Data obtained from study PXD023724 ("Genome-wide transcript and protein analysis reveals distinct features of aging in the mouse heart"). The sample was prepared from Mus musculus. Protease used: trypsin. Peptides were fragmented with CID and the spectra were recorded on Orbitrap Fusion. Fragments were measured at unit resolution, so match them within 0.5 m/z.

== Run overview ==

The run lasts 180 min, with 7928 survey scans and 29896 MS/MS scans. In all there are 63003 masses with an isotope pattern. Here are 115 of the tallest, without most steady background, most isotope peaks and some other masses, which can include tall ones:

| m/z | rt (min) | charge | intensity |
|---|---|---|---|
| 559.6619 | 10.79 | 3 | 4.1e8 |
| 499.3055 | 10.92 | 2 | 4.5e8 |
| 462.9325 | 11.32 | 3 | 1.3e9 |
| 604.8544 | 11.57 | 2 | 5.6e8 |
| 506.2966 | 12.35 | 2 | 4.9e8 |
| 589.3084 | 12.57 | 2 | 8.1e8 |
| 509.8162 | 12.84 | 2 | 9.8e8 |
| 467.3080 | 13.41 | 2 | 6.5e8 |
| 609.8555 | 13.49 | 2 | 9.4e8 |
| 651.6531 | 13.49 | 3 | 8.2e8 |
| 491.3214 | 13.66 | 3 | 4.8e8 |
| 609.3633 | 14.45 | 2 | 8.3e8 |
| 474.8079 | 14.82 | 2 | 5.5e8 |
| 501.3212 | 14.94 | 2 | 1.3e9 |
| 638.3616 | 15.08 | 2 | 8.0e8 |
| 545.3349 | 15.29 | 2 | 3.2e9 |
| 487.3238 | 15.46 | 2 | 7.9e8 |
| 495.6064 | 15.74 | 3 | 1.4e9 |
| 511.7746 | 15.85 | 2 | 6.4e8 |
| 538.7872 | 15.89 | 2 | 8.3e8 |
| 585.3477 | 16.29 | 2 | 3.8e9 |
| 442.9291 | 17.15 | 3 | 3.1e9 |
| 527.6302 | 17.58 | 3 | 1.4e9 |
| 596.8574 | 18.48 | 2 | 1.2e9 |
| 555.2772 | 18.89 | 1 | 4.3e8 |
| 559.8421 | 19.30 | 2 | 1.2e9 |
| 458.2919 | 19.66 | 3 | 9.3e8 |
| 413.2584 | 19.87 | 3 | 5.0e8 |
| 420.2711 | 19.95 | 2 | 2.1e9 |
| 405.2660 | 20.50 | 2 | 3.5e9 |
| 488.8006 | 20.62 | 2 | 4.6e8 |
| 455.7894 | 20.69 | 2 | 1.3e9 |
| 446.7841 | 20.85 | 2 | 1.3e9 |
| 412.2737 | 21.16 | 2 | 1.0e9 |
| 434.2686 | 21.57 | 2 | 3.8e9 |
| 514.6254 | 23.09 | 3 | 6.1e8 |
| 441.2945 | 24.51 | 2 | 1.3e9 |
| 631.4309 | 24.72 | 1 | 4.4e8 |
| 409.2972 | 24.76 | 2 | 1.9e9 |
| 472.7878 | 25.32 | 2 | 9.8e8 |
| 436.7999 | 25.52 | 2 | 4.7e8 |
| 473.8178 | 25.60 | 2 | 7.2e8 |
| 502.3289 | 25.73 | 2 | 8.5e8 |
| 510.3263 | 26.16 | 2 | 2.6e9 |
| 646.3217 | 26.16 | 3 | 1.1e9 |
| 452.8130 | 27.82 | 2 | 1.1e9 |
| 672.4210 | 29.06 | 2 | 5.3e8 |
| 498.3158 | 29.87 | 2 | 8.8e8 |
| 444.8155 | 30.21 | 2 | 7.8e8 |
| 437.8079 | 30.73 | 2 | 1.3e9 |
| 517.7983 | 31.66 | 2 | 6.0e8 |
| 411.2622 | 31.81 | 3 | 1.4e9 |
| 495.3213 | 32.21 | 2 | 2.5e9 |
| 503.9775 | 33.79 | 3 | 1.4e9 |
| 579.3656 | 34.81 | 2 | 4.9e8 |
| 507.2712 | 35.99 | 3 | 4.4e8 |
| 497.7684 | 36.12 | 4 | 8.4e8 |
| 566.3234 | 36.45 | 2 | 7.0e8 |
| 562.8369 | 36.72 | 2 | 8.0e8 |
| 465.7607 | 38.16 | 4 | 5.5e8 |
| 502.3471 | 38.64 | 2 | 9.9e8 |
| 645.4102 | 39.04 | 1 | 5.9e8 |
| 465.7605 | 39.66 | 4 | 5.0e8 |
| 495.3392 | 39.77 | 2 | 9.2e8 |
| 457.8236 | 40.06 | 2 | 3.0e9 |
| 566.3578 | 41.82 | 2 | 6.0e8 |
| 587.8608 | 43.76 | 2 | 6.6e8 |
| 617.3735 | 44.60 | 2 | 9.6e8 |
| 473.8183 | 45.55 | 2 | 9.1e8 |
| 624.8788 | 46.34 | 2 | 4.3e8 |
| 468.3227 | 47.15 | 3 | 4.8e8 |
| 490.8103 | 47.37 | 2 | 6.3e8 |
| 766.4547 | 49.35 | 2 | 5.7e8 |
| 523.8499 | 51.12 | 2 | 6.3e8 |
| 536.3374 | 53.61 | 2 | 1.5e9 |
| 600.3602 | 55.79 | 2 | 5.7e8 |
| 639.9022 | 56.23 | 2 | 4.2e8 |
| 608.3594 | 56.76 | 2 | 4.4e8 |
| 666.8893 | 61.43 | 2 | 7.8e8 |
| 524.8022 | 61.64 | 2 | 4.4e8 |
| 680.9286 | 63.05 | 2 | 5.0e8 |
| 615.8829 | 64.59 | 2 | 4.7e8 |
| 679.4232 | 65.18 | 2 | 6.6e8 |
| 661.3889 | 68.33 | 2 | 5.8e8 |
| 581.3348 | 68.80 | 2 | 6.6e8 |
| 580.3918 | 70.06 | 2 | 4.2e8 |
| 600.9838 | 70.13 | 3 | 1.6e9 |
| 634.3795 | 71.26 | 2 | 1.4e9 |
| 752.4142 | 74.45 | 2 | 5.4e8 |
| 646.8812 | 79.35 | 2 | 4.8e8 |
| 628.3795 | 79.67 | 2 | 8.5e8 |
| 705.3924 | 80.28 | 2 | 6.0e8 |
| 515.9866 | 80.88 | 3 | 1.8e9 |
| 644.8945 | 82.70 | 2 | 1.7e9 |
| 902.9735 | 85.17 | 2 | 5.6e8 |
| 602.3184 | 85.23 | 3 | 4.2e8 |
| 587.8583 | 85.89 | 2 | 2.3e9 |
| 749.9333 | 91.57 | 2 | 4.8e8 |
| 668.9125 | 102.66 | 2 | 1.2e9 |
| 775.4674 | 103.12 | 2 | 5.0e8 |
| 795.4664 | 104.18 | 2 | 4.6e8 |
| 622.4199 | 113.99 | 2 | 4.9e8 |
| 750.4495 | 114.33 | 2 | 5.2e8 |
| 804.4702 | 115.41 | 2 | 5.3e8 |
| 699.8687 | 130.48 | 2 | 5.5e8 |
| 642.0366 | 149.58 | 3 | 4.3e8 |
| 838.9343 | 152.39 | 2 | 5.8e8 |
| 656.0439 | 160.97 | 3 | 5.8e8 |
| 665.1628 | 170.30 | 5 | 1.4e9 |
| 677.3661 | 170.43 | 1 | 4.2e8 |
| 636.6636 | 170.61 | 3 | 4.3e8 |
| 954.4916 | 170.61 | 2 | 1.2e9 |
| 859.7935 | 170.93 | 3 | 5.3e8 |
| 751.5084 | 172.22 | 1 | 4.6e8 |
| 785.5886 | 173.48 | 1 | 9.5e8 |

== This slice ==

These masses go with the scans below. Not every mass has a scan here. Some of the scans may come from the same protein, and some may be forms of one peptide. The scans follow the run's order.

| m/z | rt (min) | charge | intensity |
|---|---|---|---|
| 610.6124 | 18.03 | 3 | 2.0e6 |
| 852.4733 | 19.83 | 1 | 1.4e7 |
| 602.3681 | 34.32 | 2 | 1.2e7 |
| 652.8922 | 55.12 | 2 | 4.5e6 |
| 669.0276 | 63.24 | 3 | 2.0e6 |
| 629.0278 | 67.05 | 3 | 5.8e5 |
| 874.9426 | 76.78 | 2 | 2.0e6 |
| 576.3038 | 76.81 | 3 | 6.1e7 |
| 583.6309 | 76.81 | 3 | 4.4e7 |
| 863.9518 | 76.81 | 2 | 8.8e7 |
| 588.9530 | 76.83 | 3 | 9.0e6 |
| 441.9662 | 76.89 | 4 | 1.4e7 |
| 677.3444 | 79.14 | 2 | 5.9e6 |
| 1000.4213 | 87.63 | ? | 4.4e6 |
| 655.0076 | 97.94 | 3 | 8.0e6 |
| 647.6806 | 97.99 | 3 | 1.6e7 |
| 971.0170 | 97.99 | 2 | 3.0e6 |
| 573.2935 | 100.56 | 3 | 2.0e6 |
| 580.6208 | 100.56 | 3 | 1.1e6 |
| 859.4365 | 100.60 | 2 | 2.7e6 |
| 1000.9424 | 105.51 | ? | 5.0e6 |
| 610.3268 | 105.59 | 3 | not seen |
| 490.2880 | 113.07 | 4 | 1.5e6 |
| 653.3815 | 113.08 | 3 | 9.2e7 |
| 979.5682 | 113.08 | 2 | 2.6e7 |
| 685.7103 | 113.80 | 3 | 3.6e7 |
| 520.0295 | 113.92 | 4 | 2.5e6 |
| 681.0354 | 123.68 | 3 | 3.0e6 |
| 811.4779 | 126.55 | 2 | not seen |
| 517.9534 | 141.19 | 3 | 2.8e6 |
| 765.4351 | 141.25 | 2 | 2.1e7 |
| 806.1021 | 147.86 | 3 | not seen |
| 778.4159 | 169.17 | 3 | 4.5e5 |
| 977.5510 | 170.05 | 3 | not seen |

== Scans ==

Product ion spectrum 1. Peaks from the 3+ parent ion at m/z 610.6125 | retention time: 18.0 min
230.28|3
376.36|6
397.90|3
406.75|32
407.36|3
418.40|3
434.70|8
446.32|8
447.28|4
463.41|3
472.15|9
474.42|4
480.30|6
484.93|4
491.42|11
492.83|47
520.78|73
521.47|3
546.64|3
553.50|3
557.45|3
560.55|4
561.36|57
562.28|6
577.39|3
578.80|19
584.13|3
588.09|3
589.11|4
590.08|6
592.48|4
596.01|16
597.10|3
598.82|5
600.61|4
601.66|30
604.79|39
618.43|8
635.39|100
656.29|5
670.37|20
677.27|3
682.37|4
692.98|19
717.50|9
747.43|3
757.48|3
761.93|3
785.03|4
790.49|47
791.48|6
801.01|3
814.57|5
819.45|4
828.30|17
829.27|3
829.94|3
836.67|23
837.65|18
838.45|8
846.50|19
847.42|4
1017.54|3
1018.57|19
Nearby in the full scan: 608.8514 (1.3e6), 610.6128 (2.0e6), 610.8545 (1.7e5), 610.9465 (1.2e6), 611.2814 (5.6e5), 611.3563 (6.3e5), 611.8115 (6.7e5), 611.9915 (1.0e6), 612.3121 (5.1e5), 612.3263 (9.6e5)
Peptide matches:
1. (tmt)-SEDGVEGDLGETQSR plus a sodium ion in place of a proton (+21.982 Da), site not determined	good, 90%
Source protein: AHNAK nucleoprotein (Ahnak, E9Q616)
Annotation: a(2) 418.40, b(2) 446.32, y(4) 491.42, y(9)++ 492.83, b(8)++ 520.78, y(10)++ 557.45, b(3) 561.36, b(3) 13C 562.28, b(9)++ 577.39, precursor-H2O+++ 604.79, b(4) 618.43, y(12)++ 635.39, b(11)++ 670.37, y(13)++ 692.98, b(5) 717.50, y(14)++ 757.48, b(13)++ 785.03, y(7) 790.49, y(7) 13C 791.48, b(14)++ 828.30, b(6) 846.50, b(6) 13C 847.42

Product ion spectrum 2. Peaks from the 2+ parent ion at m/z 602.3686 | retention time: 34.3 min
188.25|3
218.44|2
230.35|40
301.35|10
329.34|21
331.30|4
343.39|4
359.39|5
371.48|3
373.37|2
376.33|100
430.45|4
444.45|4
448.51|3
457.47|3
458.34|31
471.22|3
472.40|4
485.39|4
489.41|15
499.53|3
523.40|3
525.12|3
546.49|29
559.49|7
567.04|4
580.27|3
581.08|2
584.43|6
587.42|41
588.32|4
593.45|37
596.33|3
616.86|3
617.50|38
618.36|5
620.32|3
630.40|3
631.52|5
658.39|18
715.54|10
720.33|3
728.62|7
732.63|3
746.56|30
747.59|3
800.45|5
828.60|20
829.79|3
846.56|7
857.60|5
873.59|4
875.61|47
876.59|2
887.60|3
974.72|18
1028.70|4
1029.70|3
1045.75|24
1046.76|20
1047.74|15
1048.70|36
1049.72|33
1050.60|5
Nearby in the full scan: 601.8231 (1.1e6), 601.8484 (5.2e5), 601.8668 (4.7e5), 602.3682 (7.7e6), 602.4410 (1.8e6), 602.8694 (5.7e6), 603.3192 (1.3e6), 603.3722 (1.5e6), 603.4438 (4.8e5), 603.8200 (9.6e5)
Peptide matches:
1. (tmt)-VEEAGLK(tmt)	firm, 99%
Source protein: E3 ubiquitin-protein ligase RNF123 (Rnf123, Q5XPI3)
Annotation: a(1) 301.35, b(1) 329.34, y(1)-NH3 359.39, y(1) 376.33, a(2) 430.45, b(2) 458.34, y(2)-NH3 472.40, y(2) 489.41, y(3) 546.49, a(3) 559.49, b(3) 587.42, b(3) 13C 588.32, precursor-H2O++ 593.45, y(4) 617.50, y(4) 13C 618.36, b(4) 658.39, b(5) 715.54, y(5)-H2O 728.62, y(5) 746.56, y(5) 13C 747.59, b(6) 828.60, b(6) 13C 829.79, y(6)-H2O 857.60, y(6) 875.61, y(6) 13C 876.59

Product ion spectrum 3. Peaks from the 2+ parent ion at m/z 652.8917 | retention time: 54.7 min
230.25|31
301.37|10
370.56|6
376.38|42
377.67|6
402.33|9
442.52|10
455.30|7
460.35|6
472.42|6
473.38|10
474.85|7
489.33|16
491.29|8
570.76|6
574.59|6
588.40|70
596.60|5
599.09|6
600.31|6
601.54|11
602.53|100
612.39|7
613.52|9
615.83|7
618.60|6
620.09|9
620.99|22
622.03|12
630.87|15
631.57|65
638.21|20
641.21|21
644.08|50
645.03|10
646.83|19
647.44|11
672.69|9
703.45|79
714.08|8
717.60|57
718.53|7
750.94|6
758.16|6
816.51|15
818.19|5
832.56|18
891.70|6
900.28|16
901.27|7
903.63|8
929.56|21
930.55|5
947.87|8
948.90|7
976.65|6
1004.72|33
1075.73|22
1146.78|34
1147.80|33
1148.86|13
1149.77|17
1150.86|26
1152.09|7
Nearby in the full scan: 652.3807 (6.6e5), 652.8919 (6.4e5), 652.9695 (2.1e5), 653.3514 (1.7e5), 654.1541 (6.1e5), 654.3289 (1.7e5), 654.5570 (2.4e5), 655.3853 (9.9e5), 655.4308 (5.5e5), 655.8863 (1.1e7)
Peptide matches:
1. (tmt)-ATADN(deam)LIK(tmt)	firm, 99%
Source protein: Enoyl-CoA delta isomerase 1, mitochondrial (Eci1, P42125)
Annotation: b(1) 301.37, y(1) 376.38, b(2) 402.33, b(3)-H2O 455.30, y(2)-NH3 472.42, b(3) 473.38, y(2) 489.33, b(4) 588.40, y(3) 602.53, precursor-H2O++ 644.08, b(5) 703.45, y(4) 717.60, y(4) 13C 718.53, b(6) 816.51, y(5) 832.56, y(6) 903.63, b(7) 929.56, b(7) 13C 930.55, y(7) 1004.72

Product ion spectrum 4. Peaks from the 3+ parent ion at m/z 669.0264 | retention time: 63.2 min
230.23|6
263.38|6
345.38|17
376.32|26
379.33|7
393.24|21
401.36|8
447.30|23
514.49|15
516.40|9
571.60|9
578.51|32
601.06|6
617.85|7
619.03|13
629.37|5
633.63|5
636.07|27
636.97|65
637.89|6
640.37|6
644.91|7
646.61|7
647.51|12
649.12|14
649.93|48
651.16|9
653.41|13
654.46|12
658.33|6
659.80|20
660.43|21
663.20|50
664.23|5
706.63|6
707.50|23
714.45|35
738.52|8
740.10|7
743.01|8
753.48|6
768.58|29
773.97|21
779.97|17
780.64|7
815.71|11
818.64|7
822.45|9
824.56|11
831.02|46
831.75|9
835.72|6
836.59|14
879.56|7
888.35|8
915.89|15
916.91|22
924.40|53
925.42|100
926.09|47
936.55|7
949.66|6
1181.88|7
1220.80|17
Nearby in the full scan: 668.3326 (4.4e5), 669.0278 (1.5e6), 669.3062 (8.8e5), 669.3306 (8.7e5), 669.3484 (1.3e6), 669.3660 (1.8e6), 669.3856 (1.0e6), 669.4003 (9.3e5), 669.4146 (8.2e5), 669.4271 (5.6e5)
Peptide matches:
1. (tmt)-DNGIRPSSLEQ(deam)MAK(tmt)	firm, 99%
Source protein: Trifunctional enzyme subunit beta, mitochondrial (Hadhb, Q99JY0)
Annotation: b(1) 345.38, y(1) 376.32, y(2) 447.30, b(3) 516.40, y(3) 578.51, b(4) 629.37, b(10)++ 649.93, precursor-H2O+++ 663.20, y(4) 707.50, b(11)++ 714.45, b(5)-NH3 768.58, y(12)++ 773.97, b(12)++ 779.97, b(13)++ 815.71, y(5)-H2O 818.64, y(13)++ 831.02, y(5) 836.59, y(6) 949.66, y(9) 1220.80

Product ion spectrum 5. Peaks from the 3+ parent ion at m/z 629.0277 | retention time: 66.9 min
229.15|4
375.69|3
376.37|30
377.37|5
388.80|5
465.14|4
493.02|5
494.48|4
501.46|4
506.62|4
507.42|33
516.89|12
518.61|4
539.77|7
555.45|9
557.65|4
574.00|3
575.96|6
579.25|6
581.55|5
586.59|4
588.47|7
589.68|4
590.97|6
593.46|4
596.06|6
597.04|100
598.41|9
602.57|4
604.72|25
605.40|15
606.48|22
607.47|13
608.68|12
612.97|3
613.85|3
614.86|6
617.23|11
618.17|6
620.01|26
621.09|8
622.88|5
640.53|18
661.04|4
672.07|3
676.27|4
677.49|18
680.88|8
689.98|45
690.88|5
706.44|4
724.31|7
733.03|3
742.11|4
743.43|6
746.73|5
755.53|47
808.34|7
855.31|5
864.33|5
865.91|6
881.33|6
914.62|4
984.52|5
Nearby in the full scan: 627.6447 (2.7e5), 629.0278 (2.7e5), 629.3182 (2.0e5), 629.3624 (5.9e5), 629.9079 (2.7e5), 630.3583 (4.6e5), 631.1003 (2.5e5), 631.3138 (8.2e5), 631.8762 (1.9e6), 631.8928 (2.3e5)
Peptide matches:
1. RVLVETEGPAGVAVMK(tmt)	good, 90%
Source protein: Enoyl-CoA delta isomerase 1, mitochondrial (Eci1, P42125)
Annotation: y(1) 376.37, y(1) 13C 377.37, y(8)++ 501.46, y(2) 507.42, b(11)++ 555.45, y(3)-H2O 588.47, b(12)++ 604.72, y(3) 606.48, b(13)++ 640.53, y(4) 677.49, b(14)-H2O++ 680.88, b(14)++ 689.98, b(15)++ 755.53

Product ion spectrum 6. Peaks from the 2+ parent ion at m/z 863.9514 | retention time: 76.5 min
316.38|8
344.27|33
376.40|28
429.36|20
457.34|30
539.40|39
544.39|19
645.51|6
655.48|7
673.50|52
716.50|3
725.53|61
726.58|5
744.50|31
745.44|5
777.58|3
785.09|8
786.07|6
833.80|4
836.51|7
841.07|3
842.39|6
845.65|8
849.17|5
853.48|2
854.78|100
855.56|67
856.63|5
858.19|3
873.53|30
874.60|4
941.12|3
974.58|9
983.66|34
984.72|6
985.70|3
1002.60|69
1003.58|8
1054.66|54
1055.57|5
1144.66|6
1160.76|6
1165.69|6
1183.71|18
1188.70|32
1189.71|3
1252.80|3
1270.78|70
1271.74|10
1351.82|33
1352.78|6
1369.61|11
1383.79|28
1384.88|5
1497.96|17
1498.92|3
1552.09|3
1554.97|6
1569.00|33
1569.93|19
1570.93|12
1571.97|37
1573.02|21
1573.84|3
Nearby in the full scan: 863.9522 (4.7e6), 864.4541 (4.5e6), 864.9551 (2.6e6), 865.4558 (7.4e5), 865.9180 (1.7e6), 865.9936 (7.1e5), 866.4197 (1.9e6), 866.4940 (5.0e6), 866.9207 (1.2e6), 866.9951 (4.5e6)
Peptide matches:
1. (tmt)-NISEAEEWYK(tmt)	firm, 99%
Source protein: Desmin (Des, P31001)
Annotation: a(1) 316.38, b(1) 344.27, y(1) 376.40, a(2) 429.36, b(2) 457.34, y(2) 539.40, b(3) 544.39, a(4) 645.51, b(4)-H2O 655.48, b(4) 673.50, a(5) 716.50, y(3) 725.53, b(5) 744.50, b(5) 13C 745.44, y(4)-H2O 836.51, a(6) 845.65, precursor-H2O++ 854.78, b(6) 873.53, b(6) 13C 874.60, a(7) 974.58, y(5) 983.66, b(7) 1002.60, b(7) 13C 1003.58, y(6) 1054.66, y(6) 13C 1055.57, a(8) 1160.76, y(7)-H2O 1165.69, y(7) 1183.71, b(8) 1188.70, b(8) 13C 1189.71, y(8)-H2O 1252.80, y(8) 1270.78, y(8) 13C 1271.74, b(9) 1351.82, b(9) 13C 1352.78, y(9) 1383.79, y(9) 13C 1384.88

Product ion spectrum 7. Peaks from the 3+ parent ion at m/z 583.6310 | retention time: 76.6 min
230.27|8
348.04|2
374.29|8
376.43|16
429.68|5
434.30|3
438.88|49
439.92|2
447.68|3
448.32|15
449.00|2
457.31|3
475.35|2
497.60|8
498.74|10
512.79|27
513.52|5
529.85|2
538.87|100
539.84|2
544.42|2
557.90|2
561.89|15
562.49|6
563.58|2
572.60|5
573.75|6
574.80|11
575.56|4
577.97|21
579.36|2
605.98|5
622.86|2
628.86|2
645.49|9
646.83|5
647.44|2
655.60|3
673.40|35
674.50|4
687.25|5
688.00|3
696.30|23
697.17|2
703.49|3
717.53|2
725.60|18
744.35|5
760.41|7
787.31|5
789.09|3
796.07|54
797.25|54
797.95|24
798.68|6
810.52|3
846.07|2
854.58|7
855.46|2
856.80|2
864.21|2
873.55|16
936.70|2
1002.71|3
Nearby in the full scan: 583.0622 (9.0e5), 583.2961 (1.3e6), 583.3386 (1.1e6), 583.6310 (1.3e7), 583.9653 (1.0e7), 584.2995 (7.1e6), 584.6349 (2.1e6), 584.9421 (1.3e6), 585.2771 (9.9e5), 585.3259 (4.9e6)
Relative to scan 6, this peptide measures about 21.98 Da heavier. Recurring here: scan 6's b(2), b(3), b(4), b(5), b(6), y(1) and y(3).
Peptide matches:
1. (tmt)-NISEAEEWYK(tmt), carrying a sodium ion in place of a proton (+21.982 Da) at an undetermined site	good, 90%
Source protein: Desmin (Des, P31001)
Annotation: y(1) 376.43, y(4)++ 438.88, b(2) 457.31, b(7)++ 512.79, y(6)++ 538.87, b(3) 544.42, precursor-H2O+++ 577.97, b(8)++ 605.98, a(4) 645.49, y(8)++ 646.83, b(4) 673.40, b(4) 13C 674.50, y(9)++ 703.49, y(3) 725.60, b(5) 744.35, b(6) 873.55

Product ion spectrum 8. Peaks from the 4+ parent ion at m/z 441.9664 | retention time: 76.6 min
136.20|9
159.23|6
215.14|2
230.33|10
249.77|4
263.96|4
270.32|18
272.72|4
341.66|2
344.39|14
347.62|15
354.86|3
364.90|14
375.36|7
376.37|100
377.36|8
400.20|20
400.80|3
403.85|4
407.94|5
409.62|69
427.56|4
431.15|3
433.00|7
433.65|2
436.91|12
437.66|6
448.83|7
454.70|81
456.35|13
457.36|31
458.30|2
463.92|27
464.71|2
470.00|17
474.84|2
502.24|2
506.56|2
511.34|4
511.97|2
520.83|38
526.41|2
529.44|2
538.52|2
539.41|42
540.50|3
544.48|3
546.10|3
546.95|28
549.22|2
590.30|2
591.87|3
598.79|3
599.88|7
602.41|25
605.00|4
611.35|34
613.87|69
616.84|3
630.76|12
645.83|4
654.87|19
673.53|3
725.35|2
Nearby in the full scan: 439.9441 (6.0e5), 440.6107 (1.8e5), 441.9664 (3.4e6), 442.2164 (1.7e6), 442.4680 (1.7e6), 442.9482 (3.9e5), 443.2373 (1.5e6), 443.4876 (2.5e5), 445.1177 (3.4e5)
Against scan 6, this peptide measures about 37.95 Da heavier. Shared peaks include scan 6's b(1), b(2), b(3), b(4), y(1), y(2) and y(3).
Peptide matches:
1. (tmt)-NISEAEEWYK(tmt) and a calcium ion in place of two protons (+37.947 Da), position not fixed by the fragments	good, 90%
Source protein: Desmin (Des, P31001)
Annotation: immonium Y 136.20, immonium W 159.23, y(2)++ 270.32, b(1) 344.39, y(1) 376.37, y(1) 13C 377.36, b(6)++ 456.35, b(2) 457.36, b(2) 13C 458.30, y(5)++ 511.34, b(7)++ 520.83, b(3)-H2O 526.41, y(2) 539.41, y(2) 13C 540.50, b(3) 544.48, y(6)++ 546.95, y(7)-H2O++ 602.41, y(7)++ 611.35, b(8)++ 613.87, y(8)++ 654.87, b(4) 673.53, y(3) 725.35

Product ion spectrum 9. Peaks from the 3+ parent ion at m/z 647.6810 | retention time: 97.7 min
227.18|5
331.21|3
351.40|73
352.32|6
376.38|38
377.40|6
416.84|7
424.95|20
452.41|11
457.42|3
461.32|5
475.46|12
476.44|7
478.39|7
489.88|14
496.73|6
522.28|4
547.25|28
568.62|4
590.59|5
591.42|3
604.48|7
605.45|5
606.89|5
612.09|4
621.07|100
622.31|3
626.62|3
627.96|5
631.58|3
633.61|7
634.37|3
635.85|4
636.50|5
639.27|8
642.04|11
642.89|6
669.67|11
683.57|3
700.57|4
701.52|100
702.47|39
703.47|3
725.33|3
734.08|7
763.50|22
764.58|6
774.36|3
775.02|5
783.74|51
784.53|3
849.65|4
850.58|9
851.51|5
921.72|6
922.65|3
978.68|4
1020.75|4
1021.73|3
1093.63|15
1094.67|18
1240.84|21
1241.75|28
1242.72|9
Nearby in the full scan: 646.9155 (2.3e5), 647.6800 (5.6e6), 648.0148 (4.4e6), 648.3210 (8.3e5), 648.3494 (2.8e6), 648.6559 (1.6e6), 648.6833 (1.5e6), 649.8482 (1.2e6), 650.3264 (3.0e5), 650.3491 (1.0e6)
Peptide matches:
1. (tmt)-EYQISAGDFPEVK(tmt)	firm, 99%
Source protein: EH domain-containing protein 4 (Ehd4, Q9EQP2)
Annotation: a(1) 331.21, y(4)++ 351.40, y(1) 376.38, y(1) 13C 377.40, y(5)++ 424.95, b(6)-H2O++ 452.41, y(2)-H2O 457.42, b(6)++ 461.32, y(2) 475.46, b(7)++ 489.88, b(2) 522.28, b(8)++ 547.25, y(3) 604.48, b(9)++ 621.07, precursor-H2O+++ 642.04, b(10)++ 669.67, y(4)-H2O 683.57, y(4) 701.52, y(4) 13C 702.47, b(11)++ 734.08, b(4) 763.50, b(4) 13C 764.58, b(12)++ 783.74, b(5) 850.58, b(5) 13C 851.51, b(6) 921.72, b(6) 13C 922.65, b(7) 978.68, y(7) 1020.75, y(7) 13C 1021.73, b(8) 1093.63, b(9) 1240.84

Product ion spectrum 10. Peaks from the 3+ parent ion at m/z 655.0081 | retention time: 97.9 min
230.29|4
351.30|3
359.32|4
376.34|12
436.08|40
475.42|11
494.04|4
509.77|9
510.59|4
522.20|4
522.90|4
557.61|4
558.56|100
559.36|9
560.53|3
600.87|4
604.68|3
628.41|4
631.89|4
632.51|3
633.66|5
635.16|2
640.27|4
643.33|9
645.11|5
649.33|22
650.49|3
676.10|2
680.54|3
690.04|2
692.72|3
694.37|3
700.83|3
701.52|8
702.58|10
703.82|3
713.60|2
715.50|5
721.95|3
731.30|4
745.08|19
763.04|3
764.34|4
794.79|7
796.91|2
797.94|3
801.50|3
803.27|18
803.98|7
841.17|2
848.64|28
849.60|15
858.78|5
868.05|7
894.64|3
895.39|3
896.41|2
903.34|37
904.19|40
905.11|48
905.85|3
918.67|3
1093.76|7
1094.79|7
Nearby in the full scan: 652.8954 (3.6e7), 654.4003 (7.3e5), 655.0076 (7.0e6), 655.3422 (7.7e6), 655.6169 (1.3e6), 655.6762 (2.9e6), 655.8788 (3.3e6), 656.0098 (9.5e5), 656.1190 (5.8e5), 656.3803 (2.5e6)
Relative to scan 9, this peptide measures about 21.98 Da heavier. Recurring here: that scan's y(1), y(2) and y(4). Shifted by that mass, divided by the ion's charge: that scan's b(8)++ to 558.56, b(9)++ to 631.89, b(11)++ to 745.08.
Peptide matches:
1. (tmt)-EYQISAGDFPEVK(tmt), carrying a sodium ion in place of a proton (+21.982 Da) at an undetermined site	good, 90%
Source protein: EH domain-containing protein 4 (Ehd4, Q9EQP2)
Annotation: y(1) 376.34, y(2) 475.42, b(8)++ 558.56, y(9)++ 600.87, b(9)++ 631.89, precursor-H2O+++ 649.33, y(4) 701.52, b(11)++ 745.08, y(12)++ 803.27, y(5) 848.64, y(5) 13C 849.60

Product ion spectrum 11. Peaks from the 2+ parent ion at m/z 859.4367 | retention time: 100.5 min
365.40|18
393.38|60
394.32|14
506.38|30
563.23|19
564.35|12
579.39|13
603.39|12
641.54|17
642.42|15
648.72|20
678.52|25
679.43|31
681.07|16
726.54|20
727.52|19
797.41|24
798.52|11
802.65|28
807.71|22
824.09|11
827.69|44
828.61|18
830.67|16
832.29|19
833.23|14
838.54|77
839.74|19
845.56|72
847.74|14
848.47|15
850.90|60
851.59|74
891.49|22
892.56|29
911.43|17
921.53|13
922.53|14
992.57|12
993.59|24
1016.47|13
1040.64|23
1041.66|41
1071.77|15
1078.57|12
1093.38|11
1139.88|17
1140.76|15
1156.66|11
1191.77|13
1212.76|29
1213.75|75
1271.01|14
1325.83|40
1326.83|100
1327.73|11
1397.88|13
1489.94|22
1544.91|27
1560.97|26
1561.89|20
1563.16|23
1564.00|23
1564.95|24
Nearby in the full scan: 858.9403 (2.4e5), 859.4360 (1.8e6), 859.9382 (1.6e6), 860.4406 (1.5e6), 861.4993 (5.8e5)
Peptide matches:
1. (tmt)-YLGYANEVGEAFR	firm, 99%
Source protein: Mitochondrial fission process protein 1 (Mtfp1, Q9CRB8)
Annotation: a(1) 365.40, y(3) or b(1) 393.38, b(2) 506.38, y(5) 579.39, y(6) 678.52, b(4) 726.54, precursor-H2O++ 850.90, y(8) 921.53, y(9) 992.57, b(7) 1040.64, b(8) 1139.88, b(8) 13C 1140.76, y(11) 1212.76, y(12) 1325.83

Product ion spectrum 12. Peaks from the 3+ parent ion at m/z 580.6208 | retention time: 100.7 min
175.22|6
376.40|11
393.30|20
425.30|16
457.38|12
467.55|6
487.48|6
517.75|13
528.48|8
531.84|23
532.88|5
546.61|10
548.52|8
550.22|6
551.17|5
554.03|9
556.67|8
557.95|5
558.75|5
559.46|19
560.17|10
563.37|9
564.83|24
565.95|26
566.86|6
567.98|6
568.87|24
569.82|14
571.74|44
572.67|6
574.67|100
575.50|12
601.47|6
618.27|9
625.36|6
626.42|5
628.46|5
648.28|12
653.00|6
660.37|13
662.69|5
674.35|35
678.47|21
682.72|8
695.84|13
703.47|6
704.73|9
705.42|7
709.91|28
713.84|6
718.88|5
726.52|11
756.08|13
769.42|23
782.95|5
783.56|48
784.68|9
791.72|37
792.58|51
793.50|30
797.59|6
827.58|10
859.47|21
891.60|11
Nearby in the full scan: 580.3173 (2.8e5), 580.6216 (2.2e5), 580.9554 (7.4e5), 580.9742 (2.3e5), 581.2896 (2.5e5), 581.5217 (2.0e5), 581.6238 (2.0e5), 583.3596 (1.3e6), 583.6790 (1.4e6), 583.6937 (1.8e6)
Peptide matches:
1. (tmt)-YLGYANEVGEAFR with a sodium ion in place of a proton (+21.982 Da) (unlocalised)	good, 90%
Source protein: Mitochondrial fission process protein 1 (Mtfp1, Q9CRB8)
Annotation: y(1) 175.22, y(3) or b(1) 393.30, b(3) 563.37, precursor-H2O+++ 574.67, y(5) 601.47, y(11)++ 618.27, y(12)++ or b(10)++ 674.35, b(11)++ 709.91, b(4) 726.52, a(5) 769.42, b(12)++ 783.56, b(5) 797.59

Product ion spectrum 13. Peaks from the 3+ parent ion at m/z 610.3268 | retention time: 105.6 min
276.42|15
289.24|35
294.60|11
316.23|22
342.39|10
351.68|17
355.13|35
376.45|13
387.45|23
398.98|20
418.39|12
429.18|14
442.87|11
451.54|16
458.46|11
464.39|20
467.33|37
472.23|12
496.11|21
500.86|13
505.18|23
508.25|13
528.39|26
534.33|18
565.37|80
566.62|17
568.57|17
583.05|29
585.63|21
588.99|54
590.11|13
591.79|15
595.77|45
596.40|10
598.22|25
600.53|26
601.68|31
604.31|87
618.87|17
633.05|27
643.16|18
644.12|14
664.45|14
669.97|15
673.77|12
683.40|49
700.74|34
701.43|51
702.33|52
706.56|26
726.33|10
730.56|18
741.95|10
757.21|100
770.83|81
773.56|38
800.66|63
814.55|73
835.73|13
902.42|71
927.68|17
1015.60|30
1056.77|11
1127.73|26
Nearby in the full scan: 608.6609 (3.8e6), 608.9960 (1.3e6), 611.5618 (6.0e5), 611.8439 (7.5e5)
Peptide matches:
1. (tmt)-ELQTLIEAHFENR	firm, 99%
Source protein: Troponin T, cardiac muscle (Tnnt2, P50752)
Annotation: y(2) 289.24, y(6)++ 387.45, y(3) 418.39, b(6)++ 464.39, y(8)++ 508.25, y(4) 565.37, b(3) 600.53, precursor-H2O+++ 604.31, b(9)++ 633.05, b(4) 701.43, y(5) 702.33, b(10)++ 706.56, b(11)++ 770.83, y(6) 773.56, b(5) 814.55, y(7) 902.42, b(6) 927.68, y(8) 1015.60, b(7) 1056.77, b(8) 1127.73

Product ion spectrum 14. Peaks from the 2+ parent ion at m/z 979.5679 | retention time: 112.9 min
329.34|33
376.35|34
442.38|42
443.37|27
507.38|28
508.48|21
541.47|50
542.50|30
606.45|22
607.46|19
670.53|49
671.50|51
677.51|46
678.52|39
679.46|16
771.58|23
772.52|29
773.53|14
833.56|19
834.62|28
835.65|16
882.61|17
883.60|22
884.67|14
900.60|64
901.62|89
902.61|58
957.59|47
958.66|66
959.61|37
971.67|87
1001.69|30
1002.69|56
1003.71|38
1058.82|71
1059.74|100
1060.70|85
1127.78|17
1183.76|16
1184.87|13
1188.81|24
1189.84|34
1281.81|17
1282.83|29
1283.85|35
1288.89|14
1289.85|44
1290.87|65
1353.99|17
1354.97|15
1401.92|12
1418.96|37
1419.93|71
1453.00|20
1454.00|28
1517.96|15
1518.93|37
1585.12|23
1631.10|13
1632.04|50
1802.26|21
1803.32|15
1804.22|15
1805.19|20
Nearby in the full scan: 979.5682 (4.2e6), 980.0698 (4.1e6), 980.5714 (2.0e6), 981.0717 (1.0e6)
Against scan 5, this peptide measures about 73.06 Da heavier. The peaks in common include that scan's y(1), y(2), y(3) and y(4).
Peptide matches:
1. (tmt)-VLVETEGPAGVAVMK(tmt)	firm, 99%
Source protein: Enoyl-CoA delta isomerase 1, mitochondrial (Eci1, P42125)
Annotation: b(1) 329.34, y(1) 376.35, b(2) 442.38, y(2) 507.38, b(3) 541.47, y(3) 606.45, b(4) 670.53, y(4) 677.51, b(5) 771.58, y(6) 833.56, b(6)-H2O 882.61, b(6)-NH3 883.60, b(6)-NH3 13C 884.67, b(6) 900.60, b(7) 957.59, y(8) 1001.69, y(9) 1058.82, b(11) 1281.81, y(11) 1288.89

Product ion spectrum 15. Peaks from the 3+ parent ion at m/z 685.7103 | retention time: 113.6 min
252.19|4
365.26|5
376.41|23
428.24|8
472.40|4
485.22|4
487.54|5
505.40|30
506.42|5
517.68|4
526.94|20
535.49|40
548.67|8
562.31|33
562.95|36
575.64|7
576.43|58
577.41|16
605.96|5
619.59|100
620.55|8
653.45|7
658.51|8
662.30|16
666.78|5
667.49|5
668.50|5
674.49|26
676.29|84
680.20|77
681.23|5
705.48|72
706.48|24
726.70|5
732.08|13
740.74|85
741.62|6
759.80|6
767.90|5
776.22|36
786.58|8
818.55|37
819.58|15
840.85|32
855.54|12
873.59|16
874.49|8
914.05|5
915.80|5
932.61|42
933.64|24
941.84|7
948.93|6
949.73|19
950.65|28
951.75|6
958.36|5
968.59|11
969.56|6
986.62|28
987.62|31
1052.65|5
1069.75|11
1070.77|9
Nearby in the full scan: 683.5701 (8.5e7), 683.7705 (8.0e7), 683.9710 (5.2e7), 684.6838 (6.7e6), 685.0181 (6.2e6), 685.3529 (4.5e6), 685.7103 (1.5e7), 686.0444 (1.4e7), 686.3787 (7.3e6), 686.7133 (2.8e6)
Peptide matches:
1. (tmt)-ELWQSIHNLEAEK(tmt)	firm, 99%
Source protein: Troponin T, cardiac muscle (Tnnt2, P50752)
Annotation: y(1) 376.41, b(2) 472.40, y(2) 505.40, y(2) 13C 506.42, y(7)++ 535.49, b(7)++ 562.31, y(3) 576.43, y(3) 13C 577.41, b(8)++ 619.59, b(3) 658.51, b(9)++ 676.29, y(4) 705.48, y(4) 13C 706.48, b(10)++ 740.74, b(11)++ 776.22, b(4) 786.58, y(5) 818.55, y(5) 13C 819.58, b(12)++ 840.85, b(5)-H2O 855.54, b(5) 873.59, b(5) 13C 874.49, y(6) 932.61, y(6) 13C 933.64, b(6)-H2O 968.59, b(6) 986.62, y(7)-NH3 1052.65, y(7) 1069.75, y(7) 13C 1070.77

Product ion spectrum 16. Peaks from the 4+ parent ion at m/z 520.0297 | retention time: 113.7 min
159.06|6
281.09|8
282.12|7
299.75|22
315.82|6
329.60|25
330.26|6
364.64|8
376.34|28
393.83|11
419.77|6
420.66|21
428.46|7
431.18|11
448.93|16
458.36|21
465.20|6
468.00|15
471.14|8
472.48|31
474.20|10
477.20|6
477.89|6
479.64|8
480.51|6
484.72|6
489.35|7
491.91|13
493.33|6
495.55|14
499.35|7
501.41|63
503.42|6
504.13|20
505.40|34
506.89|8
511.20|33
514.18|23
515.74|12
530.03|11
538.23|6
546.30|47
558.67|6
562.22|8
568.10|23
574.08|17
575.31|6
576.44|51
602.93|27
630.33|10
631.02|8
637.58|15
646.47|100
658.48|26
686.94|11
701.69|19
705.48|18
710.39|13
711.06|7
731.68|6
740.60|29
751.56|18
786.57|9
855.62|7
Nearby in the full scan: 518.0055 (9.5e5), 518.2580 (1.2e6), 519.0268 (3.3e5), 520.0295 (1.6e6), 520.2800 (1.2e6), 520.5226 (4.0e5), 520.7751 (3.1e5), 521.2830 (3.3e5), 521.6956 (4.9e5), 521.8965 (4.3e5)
Peptide matches: unidentified

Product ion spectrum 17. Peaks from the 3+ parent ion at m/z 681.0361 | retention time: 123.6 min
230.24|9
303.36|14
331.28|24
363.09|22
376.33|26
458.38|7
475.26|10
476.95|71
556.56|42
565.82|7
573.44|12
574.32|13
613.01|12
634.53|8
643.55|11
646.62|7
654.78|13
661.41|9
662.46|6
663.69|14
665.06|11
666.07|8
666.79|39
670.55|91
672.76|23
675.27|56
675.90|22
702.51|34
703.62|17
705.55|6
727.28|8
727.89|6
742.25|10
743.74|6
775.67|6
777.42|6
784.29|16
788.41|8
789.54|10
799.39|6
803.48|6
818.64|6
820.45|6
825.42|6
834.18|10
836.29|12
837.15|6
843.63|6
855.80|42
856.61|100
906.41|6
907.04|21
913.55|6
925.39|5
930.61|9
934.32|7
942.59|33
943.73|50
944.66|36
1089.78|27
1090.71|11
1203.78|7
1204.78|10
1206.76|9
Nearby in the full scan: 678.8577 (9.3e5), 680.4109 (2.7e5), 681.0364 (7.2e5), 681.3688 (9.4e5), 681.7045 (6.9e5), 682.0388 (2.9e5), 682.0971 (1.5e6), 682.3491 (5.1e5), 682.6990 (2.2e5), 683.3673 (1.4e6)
Peptide matches:
1. (tmt)-TPQISMSDIDLNVK(tmt) with a sodium ion in place of a proton (+21.982 Da); the site is not settled	good, 90%
Source protein: AHNAK nucleoprotein (Ahnak, E9Q616)
Annotation: a(1) 303.36, b(1) 331.28, y(1) 376.33, y(2)-NH3 458.38, y(2) 475.26, y(6)++ 476.95, b(3) 556.56, y(9)-H2O++ 634.53, y(9)++ 643.55, b(10)-H2O++ 661.41, b(10)++ 670.55, precursor-H2O+++ 675.27, y(4) 702.51, y(4) 13C 703.62, b(11)++ 727.28, y(11)++ 743.74, b(12)++ 784.29, y(13)++ 855.80

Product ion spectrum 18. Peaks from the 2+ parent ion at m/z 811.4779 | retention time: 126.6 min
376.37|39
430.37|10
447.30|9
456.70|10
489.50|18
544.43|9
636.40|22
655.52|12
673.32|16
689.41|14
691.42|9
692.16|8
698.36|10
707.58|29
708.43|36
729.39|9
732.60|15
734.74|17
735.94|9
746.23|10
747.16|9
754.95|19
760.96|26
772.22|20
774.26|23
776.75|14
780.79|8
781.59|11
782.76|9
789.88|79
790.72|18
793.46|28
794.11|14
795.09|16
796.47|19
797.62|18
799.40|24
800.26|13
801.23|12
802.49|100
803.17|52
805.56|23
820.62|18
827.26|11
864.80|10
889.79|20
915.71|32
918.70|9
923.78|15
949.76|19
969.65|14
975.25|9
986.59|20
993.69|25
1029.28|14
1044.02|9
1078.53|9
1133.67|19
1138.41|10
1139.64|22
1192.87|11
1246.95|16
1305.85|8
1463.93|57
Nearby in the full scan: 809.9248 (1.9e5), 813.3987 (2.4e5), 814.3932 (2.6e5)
Peptide matches:
1. (tmt)-SLNEEIAFLK(tmt)	firm, 99%
Source protein: Desmin (Des, P31001)
Annotation: y(1) 376.37, b(2) 430.37, y(2) 489.50, b(3) 544.43, y(3) 636.40, b(4)-H2O 655.52, b(4) 673.32, y(4) 707.58, y(5) 820.62, b(6) 915.71, y(6) 949.76, b(7)-NH3 969.65, b(7) 986.59, b(8) 1133.67, y(8) 1192.87, y(9) 1305.85

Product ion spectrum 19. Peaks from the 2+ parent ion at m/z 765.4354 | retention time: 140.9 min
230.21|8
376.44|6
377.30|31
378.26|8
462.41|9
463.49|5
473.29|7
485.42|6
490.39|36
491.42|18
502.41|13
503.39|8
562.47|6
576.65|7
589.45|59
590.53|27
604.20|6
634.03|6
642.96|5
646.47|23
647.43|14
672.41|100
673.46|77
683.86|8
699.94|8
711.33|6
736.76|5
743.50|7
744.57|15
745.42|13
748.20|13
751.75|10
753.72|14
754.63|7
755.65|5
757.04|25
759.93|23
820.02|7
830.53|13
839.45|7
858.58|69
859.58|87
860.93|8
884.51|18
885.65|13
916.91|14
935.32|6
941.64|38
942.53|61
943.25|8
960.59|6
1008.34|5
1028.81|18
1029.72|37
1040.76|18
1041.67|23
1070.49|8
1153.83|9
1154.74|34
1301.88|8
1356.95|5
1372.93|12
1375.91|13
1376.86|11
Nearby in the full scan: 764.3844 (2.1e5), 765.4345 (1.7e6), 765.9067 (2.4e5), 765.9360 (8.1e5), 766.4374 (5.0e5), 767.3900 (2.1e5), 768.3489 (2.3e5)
Peptide matches:
1. (tmt)-FLVGPDGIPVMR	firm, 99%
Source protein: Epididymal secretory glutathione peroxidase (Gpx5, P21765) (or a close relative)
Annotation: b(1) 377.30, b(1) 13C 378.26, a(2) 462.41, y(4)-NH3 485.42, b(2) 490.39, y(4) 502.41, b(3) 589.45, b(3) 13C 590.53, b(4) 646.47, y(6) 672.41, b(5) 743.50, a(6) 830.53, b(6) 858.58, y(8) 884.51, y(8) 13C 885.65, y(9) 941.64, y(10) 1040.76, y(11) 1153.83

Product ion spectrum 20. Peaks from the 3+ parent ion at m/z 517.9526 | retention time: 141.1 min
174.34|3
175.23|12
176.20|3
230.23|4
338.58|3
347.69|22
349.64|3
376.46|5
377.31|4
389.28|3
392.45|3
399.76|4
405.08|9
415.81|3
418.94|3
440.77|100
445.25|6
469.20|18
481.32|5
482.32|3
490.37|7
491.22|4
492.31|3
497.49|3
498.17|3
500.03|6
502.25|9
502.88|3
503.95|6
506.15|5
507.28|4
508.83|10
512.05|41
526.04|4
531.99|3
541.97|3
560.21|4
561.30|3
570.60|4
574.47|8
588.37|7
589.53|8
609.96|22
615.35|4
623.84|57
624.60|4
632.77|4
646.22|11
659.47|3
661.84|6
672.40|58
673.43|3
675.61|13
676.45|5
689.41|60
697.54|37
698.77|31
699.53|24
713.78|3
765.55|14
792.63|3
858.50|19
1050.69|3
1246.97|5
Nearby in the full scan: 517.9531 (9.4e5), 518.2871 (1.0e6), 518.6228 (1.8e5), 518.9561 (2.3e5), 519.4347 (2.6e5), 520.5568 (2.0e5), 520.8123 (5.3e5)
Compared with scan 19, the neutral mass is about 21.98 Da heavier. The peaks in common include that scan's b(2), b(3), b(4), y(4) and y(6).
Peptide matches:
1. (tmt)-FLVGPDGIPVMR and a sodium ion in place of a proton (+21.982 Da), position not fixed by the fragments	good, 90%
Source protein: Epididymal secretory glutathione peroxidase (Gpx5, P21765) (or a close relative)
Annotation: y(1) 175.23, y(3) or y(7)++ 405.08, b(6)++ 440.77, b(7)++ 469.20, b(2) 490.37, y(4) 502.25, precursor-H2O+++ 512.05, b(8)++ 526.04, y(10)++ 531.99, b(9)++ 574.47, y(11)++ 588.37, b(3) 589.53, y(5) 615.35, b(10)++ 623.84, b(4) 646.22, y(6) 672.40, y(6) 13C 673.43, b(11)++ 689.41, b(8) 1050.69

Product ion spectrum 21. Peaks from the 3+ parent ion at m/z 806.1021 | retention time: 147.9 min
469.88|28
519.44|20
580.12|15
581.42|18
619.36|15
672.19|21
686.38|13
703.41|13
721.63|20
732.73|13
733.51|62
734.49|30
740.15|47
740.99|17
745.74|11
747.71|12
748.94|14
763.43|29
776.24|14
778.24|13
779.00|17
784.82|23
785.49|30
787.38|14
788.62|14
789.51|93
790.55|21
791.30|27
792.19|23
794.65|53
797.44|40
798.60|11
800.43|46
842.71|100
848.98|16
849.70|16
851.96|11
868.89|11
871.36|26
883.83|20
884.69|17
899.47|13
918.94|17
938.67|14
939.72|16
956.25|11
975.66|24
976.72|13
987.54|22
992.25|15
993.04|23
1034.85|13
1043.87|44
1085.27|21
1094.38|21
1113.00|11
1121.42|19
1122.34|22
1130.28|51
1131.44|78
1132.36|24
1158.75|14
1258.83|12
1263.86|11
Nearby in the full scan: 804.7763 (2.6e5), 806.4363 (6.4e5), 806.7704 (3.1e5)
Peptide matches: unidentified

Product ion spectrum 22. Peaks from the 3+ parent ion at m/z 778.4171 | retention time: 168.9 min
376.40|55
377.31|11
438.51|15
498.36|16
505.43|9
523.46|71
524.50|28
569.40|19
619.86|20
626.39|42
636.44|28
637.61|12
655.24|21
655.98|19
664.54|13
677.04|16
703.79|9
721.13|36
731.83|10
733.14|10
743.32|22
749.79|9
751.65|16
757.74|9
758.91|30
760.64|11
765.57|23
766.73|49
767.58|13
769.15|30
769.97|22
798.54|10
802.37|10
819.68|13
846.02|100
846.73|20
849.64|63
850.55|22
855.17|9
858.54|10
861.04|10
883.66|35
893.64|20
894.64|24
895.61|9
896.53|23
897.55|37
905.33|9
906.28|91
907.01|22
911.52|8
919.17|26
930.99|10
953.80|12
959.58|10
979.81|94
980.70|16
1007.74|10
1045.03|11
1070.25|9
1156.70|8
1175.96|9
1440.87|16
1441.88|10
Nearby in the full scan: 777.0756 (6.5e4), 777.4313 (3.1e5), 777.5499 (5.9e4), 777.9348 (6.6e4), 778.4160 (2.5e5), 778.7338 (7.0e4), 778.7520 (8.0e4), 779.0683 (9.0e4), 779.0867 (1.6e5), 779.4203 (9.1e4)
Peptide matches:
1. (tmt)-MSSTFIGN(deam)STAIQELFK(tmt)	tentative, 50%
2. other	tentative, 50%
Source protein: Tubulin beta-3 chain (Tubb3, Q9ERD7), if the peptide is right
Annotation: y(1) 376.40, y(1) 13C 377.31, y(2)-H2O 505.43, y(2) 523.46, y(2) 13C 524.50, b(9)-H2O++ 569.40, b(10)-H2O++ 619.86, b(4) or y(3) 636.44, b(11)++ 664.54, b(12)++ 721.13, y(4) 765.57, b(14)++ or y(13)++ 849.64, y(5) 893.64, b(6) 896.53, b(15)++ 906.28, b(16)++ 979.81, b(12) 1440.87, b(12) 13C 1441.88

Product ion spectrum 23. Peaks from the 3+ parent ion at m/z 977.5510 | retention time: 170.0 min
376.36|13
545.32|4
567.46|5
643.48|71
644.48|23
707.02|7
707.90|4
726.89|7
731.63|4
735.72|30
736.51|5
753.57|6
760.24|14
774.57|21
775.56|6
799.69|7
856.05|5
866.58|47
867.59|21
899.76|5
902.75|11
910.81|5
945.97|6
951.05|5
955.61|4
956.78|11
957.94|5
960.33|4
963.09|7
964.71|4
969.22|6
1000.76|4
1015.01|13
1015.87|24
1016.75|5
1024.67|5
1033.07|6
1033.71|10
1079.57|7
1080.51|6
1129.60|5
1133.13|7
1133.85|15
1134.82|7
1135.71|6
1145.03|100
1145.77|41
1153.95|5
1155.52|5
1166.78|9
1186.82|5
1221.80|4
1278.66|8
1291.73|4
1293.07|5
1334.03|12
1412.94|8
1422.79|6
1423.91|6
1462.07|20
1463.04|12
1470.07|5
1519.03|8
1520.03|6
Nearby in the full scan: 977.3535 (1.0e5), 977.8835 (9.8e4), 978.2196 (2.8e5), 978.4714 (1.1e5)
Peptide matches:
1. (tmt)-GPAIGGALPGISIQGPEGNLQMPGIK(tmt)	firm, 99%
Source protein: AHNAK nucleoprotein (Ahnak, E9Q616)
Annotation: y(1) 376.36, y(4) 643.48, y(4) 13C 644.48, y(11)++ 707.02, b(14)++ 731.63, y(12)++ or b(7)-H2O 735.72, b(7) 753.57, b(15)++ 760.24, y(5) 774.57, y(5) 13C 775.56, y(14)++ 856.05, b(8) 866.58, b(8) 13C 867.59, y(15)++ 899.76, y(6) 902.75, b(20)++ 1015.01, y(7) 1015.87, y(7) 13C 1016.75, b(11) 1133.85, b(11) 13C 1134.82, b(22)++ 1145.03, y(21)++ 1153.95, y(9) 1186.82, b(24)++ 1221.80, b(25)++ 1278.66, b(13) 1334.03, y(11) 1412.94, b(14) 1462.07, b(14) 13C 1463.04, y(12) 1470.07, b(15) 1519.03, b(15) 13C 1520.03

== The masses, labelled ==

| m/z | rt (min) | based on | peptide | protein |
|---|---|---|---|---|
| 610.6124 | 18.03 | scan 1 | (tmt)-SEDGVEGDLGETQSR with a sodium ion in place of a proton (+21.982 Da); the site is not settled | Ahnak |
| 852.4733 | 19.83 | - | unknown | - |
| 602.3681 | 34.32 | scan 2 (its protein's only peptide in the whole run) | (tmt)-VEEAGLK(tmt) | Rnf123 (rests on one peptide) |
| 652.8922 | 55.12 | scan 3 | (tmt)-ATADN(deam)LIK(tmt) | Eci1 |
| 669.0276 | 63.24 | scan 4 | (tmt)-DNGIRPSSLEQ(deam)MAK(tmt) | Hadhb |
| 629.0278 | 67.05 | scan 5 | RVLVETEGPAGVAVMK(tmt) | Eci1 |
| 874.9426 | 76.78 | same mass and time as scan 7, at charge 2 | (tmt)-NISEAEEWYK(tmt), carrying a sodium ion in place of a proton (+21.982 Da) at an undetermined site | Des |
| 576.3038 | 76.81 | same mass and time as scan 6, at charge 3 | (tmt)-NISEAEEWYK(tmt) | Des |
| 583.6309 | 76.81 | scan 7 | (tmt)-NISEAEEWYK(tmt), carrying a sodium ion in place of a proton (+21.982 Da) at an undetermined site | Des |
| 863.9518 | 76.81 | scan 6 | (tmt)-NISEAEEWYK(tmt) | Des |
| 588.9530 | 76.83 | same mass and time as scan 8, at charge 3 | (tmt)-NISEAEEWYK(tmt) and a calcium ion in place of two protons (+37.947 Da), position not fixed by the fragments | Des |
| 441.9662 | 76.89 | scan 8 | (tmt)-NISEAEEWYK(tmt), carrying a calcium ion in place of two protons (+37.947 Da) at an undetermined site | Des |
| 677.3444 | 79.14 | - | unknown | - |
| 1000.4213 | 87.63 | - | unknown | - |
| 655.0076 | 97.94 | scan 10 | (tmt)-EYQISAGDFPEVK(tmt) with a sodium ion in place of a proton (+21.982 Da); the site is not settled | Ehd4 |
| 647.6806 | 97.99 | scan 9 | (tmt)-EYQISAGDFPEVK(tmt) | Ehd4 |
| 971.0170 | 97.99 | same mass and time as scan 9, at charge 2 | (tmt)-EYQISAGDFPEVK(tmt) | Ehd4 |
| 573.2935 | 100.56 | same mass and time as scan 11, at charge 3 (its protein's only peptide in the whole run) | (tmt)-YLGYANEVGEAFR | Mtfp1 (rests on one peptide) |
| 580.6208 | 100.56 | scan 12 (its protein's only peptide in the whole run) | (tmt)-YLGYANEVGEAFR with a sodium ion in place of a proton (+21.982 Da) (unlocalised) | Mtfp1 (rests on one peptide) |
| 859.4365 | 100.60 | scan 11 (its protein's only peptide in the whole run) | (tmt)-YLGYANEVGEAFR | Mtfp1 (rests on one peptide) |
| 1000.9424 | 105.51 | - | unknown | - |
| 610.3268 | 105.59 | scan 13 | (tmt)-ELQTLIEAHFENR | Tnnt2 |
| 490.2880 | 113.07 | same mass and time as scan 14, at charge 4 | (tmt)-VLVETEGPAGVAVMK(tmt) | Eci1 |
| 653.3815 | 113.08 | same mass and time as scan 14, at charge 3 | (tmt)-VLVETEGPAGVAVMK(tmt) | Eci1 |
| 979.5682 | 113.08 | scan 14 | (tmt)-VLVETEGPAGVAVMK(tmt) | Eci1 |
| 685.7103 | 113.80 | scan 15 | (tmt)-ELWQSIHNLEAEK(tmt) | Tnnt2 |
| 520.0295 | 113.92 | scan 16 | unknown | - |
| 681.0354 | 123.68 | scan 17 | (tmt)-TPQISMSDIDLNVK(tmt) and a sodium ion in place of a proton (+21.982 Da), position not fixed by the fragments | Ahnak |
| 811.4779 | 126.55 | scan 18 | (tmt)-SLNEEIAFLK(tmt) | Des |
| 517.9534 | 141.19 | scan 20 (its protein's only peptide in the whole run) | (tmt)-FLVGPDGIPVMR, carrying a sodium ion in place of a proton (+21.982 Da) at an undetermined site | Gpx5 (or a close relative) (rests on one peptide) |
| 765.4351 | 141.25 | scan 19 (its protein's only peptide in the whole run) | (tmt)-FLVGPDGIPVMR | Gpx5 (or a close relative) (rests on one peptide) |
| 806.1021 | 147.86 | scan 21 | unknown | - |
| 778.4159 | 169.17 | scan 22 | (tmt)-MSSTFIGN(deam)STAIQELFK(tmt) (only a guess) | Tubb3, if the peptide is right |
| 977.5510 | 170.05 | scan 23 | (tmt)-GPAIGGALPGISIQGPEGNLQMPGIK(tmt) | Ahnak |

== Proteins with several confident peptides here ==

- Scans 1, 17 and 23: 3 peptides of AHNAK nucleoprotein (Ahnak, E9Q616). These scans cover residues 136-150, 4294-4307 and 5253-5278 of its 5656 residues.
- Scans 3, 5 and 14: 3 peptides of Enoyl-CoA delta isomerase 1, mitochondrial (Eci1, P42125). These scans cover residues 33-48 and 248-255 of its 289 residues.
- Scans 6, 7, 8 and 18: 2 peptides of Desmin (Des, P31001). These scans cover residues 230-239 and 287-296 of its 469 residues.
- Scans 13 and 15: 2 peptides of Troponin T, cardiac muscle (Tnnt2, P50752). These scans cover residues 114-126 and 248-260 of its 301 residues.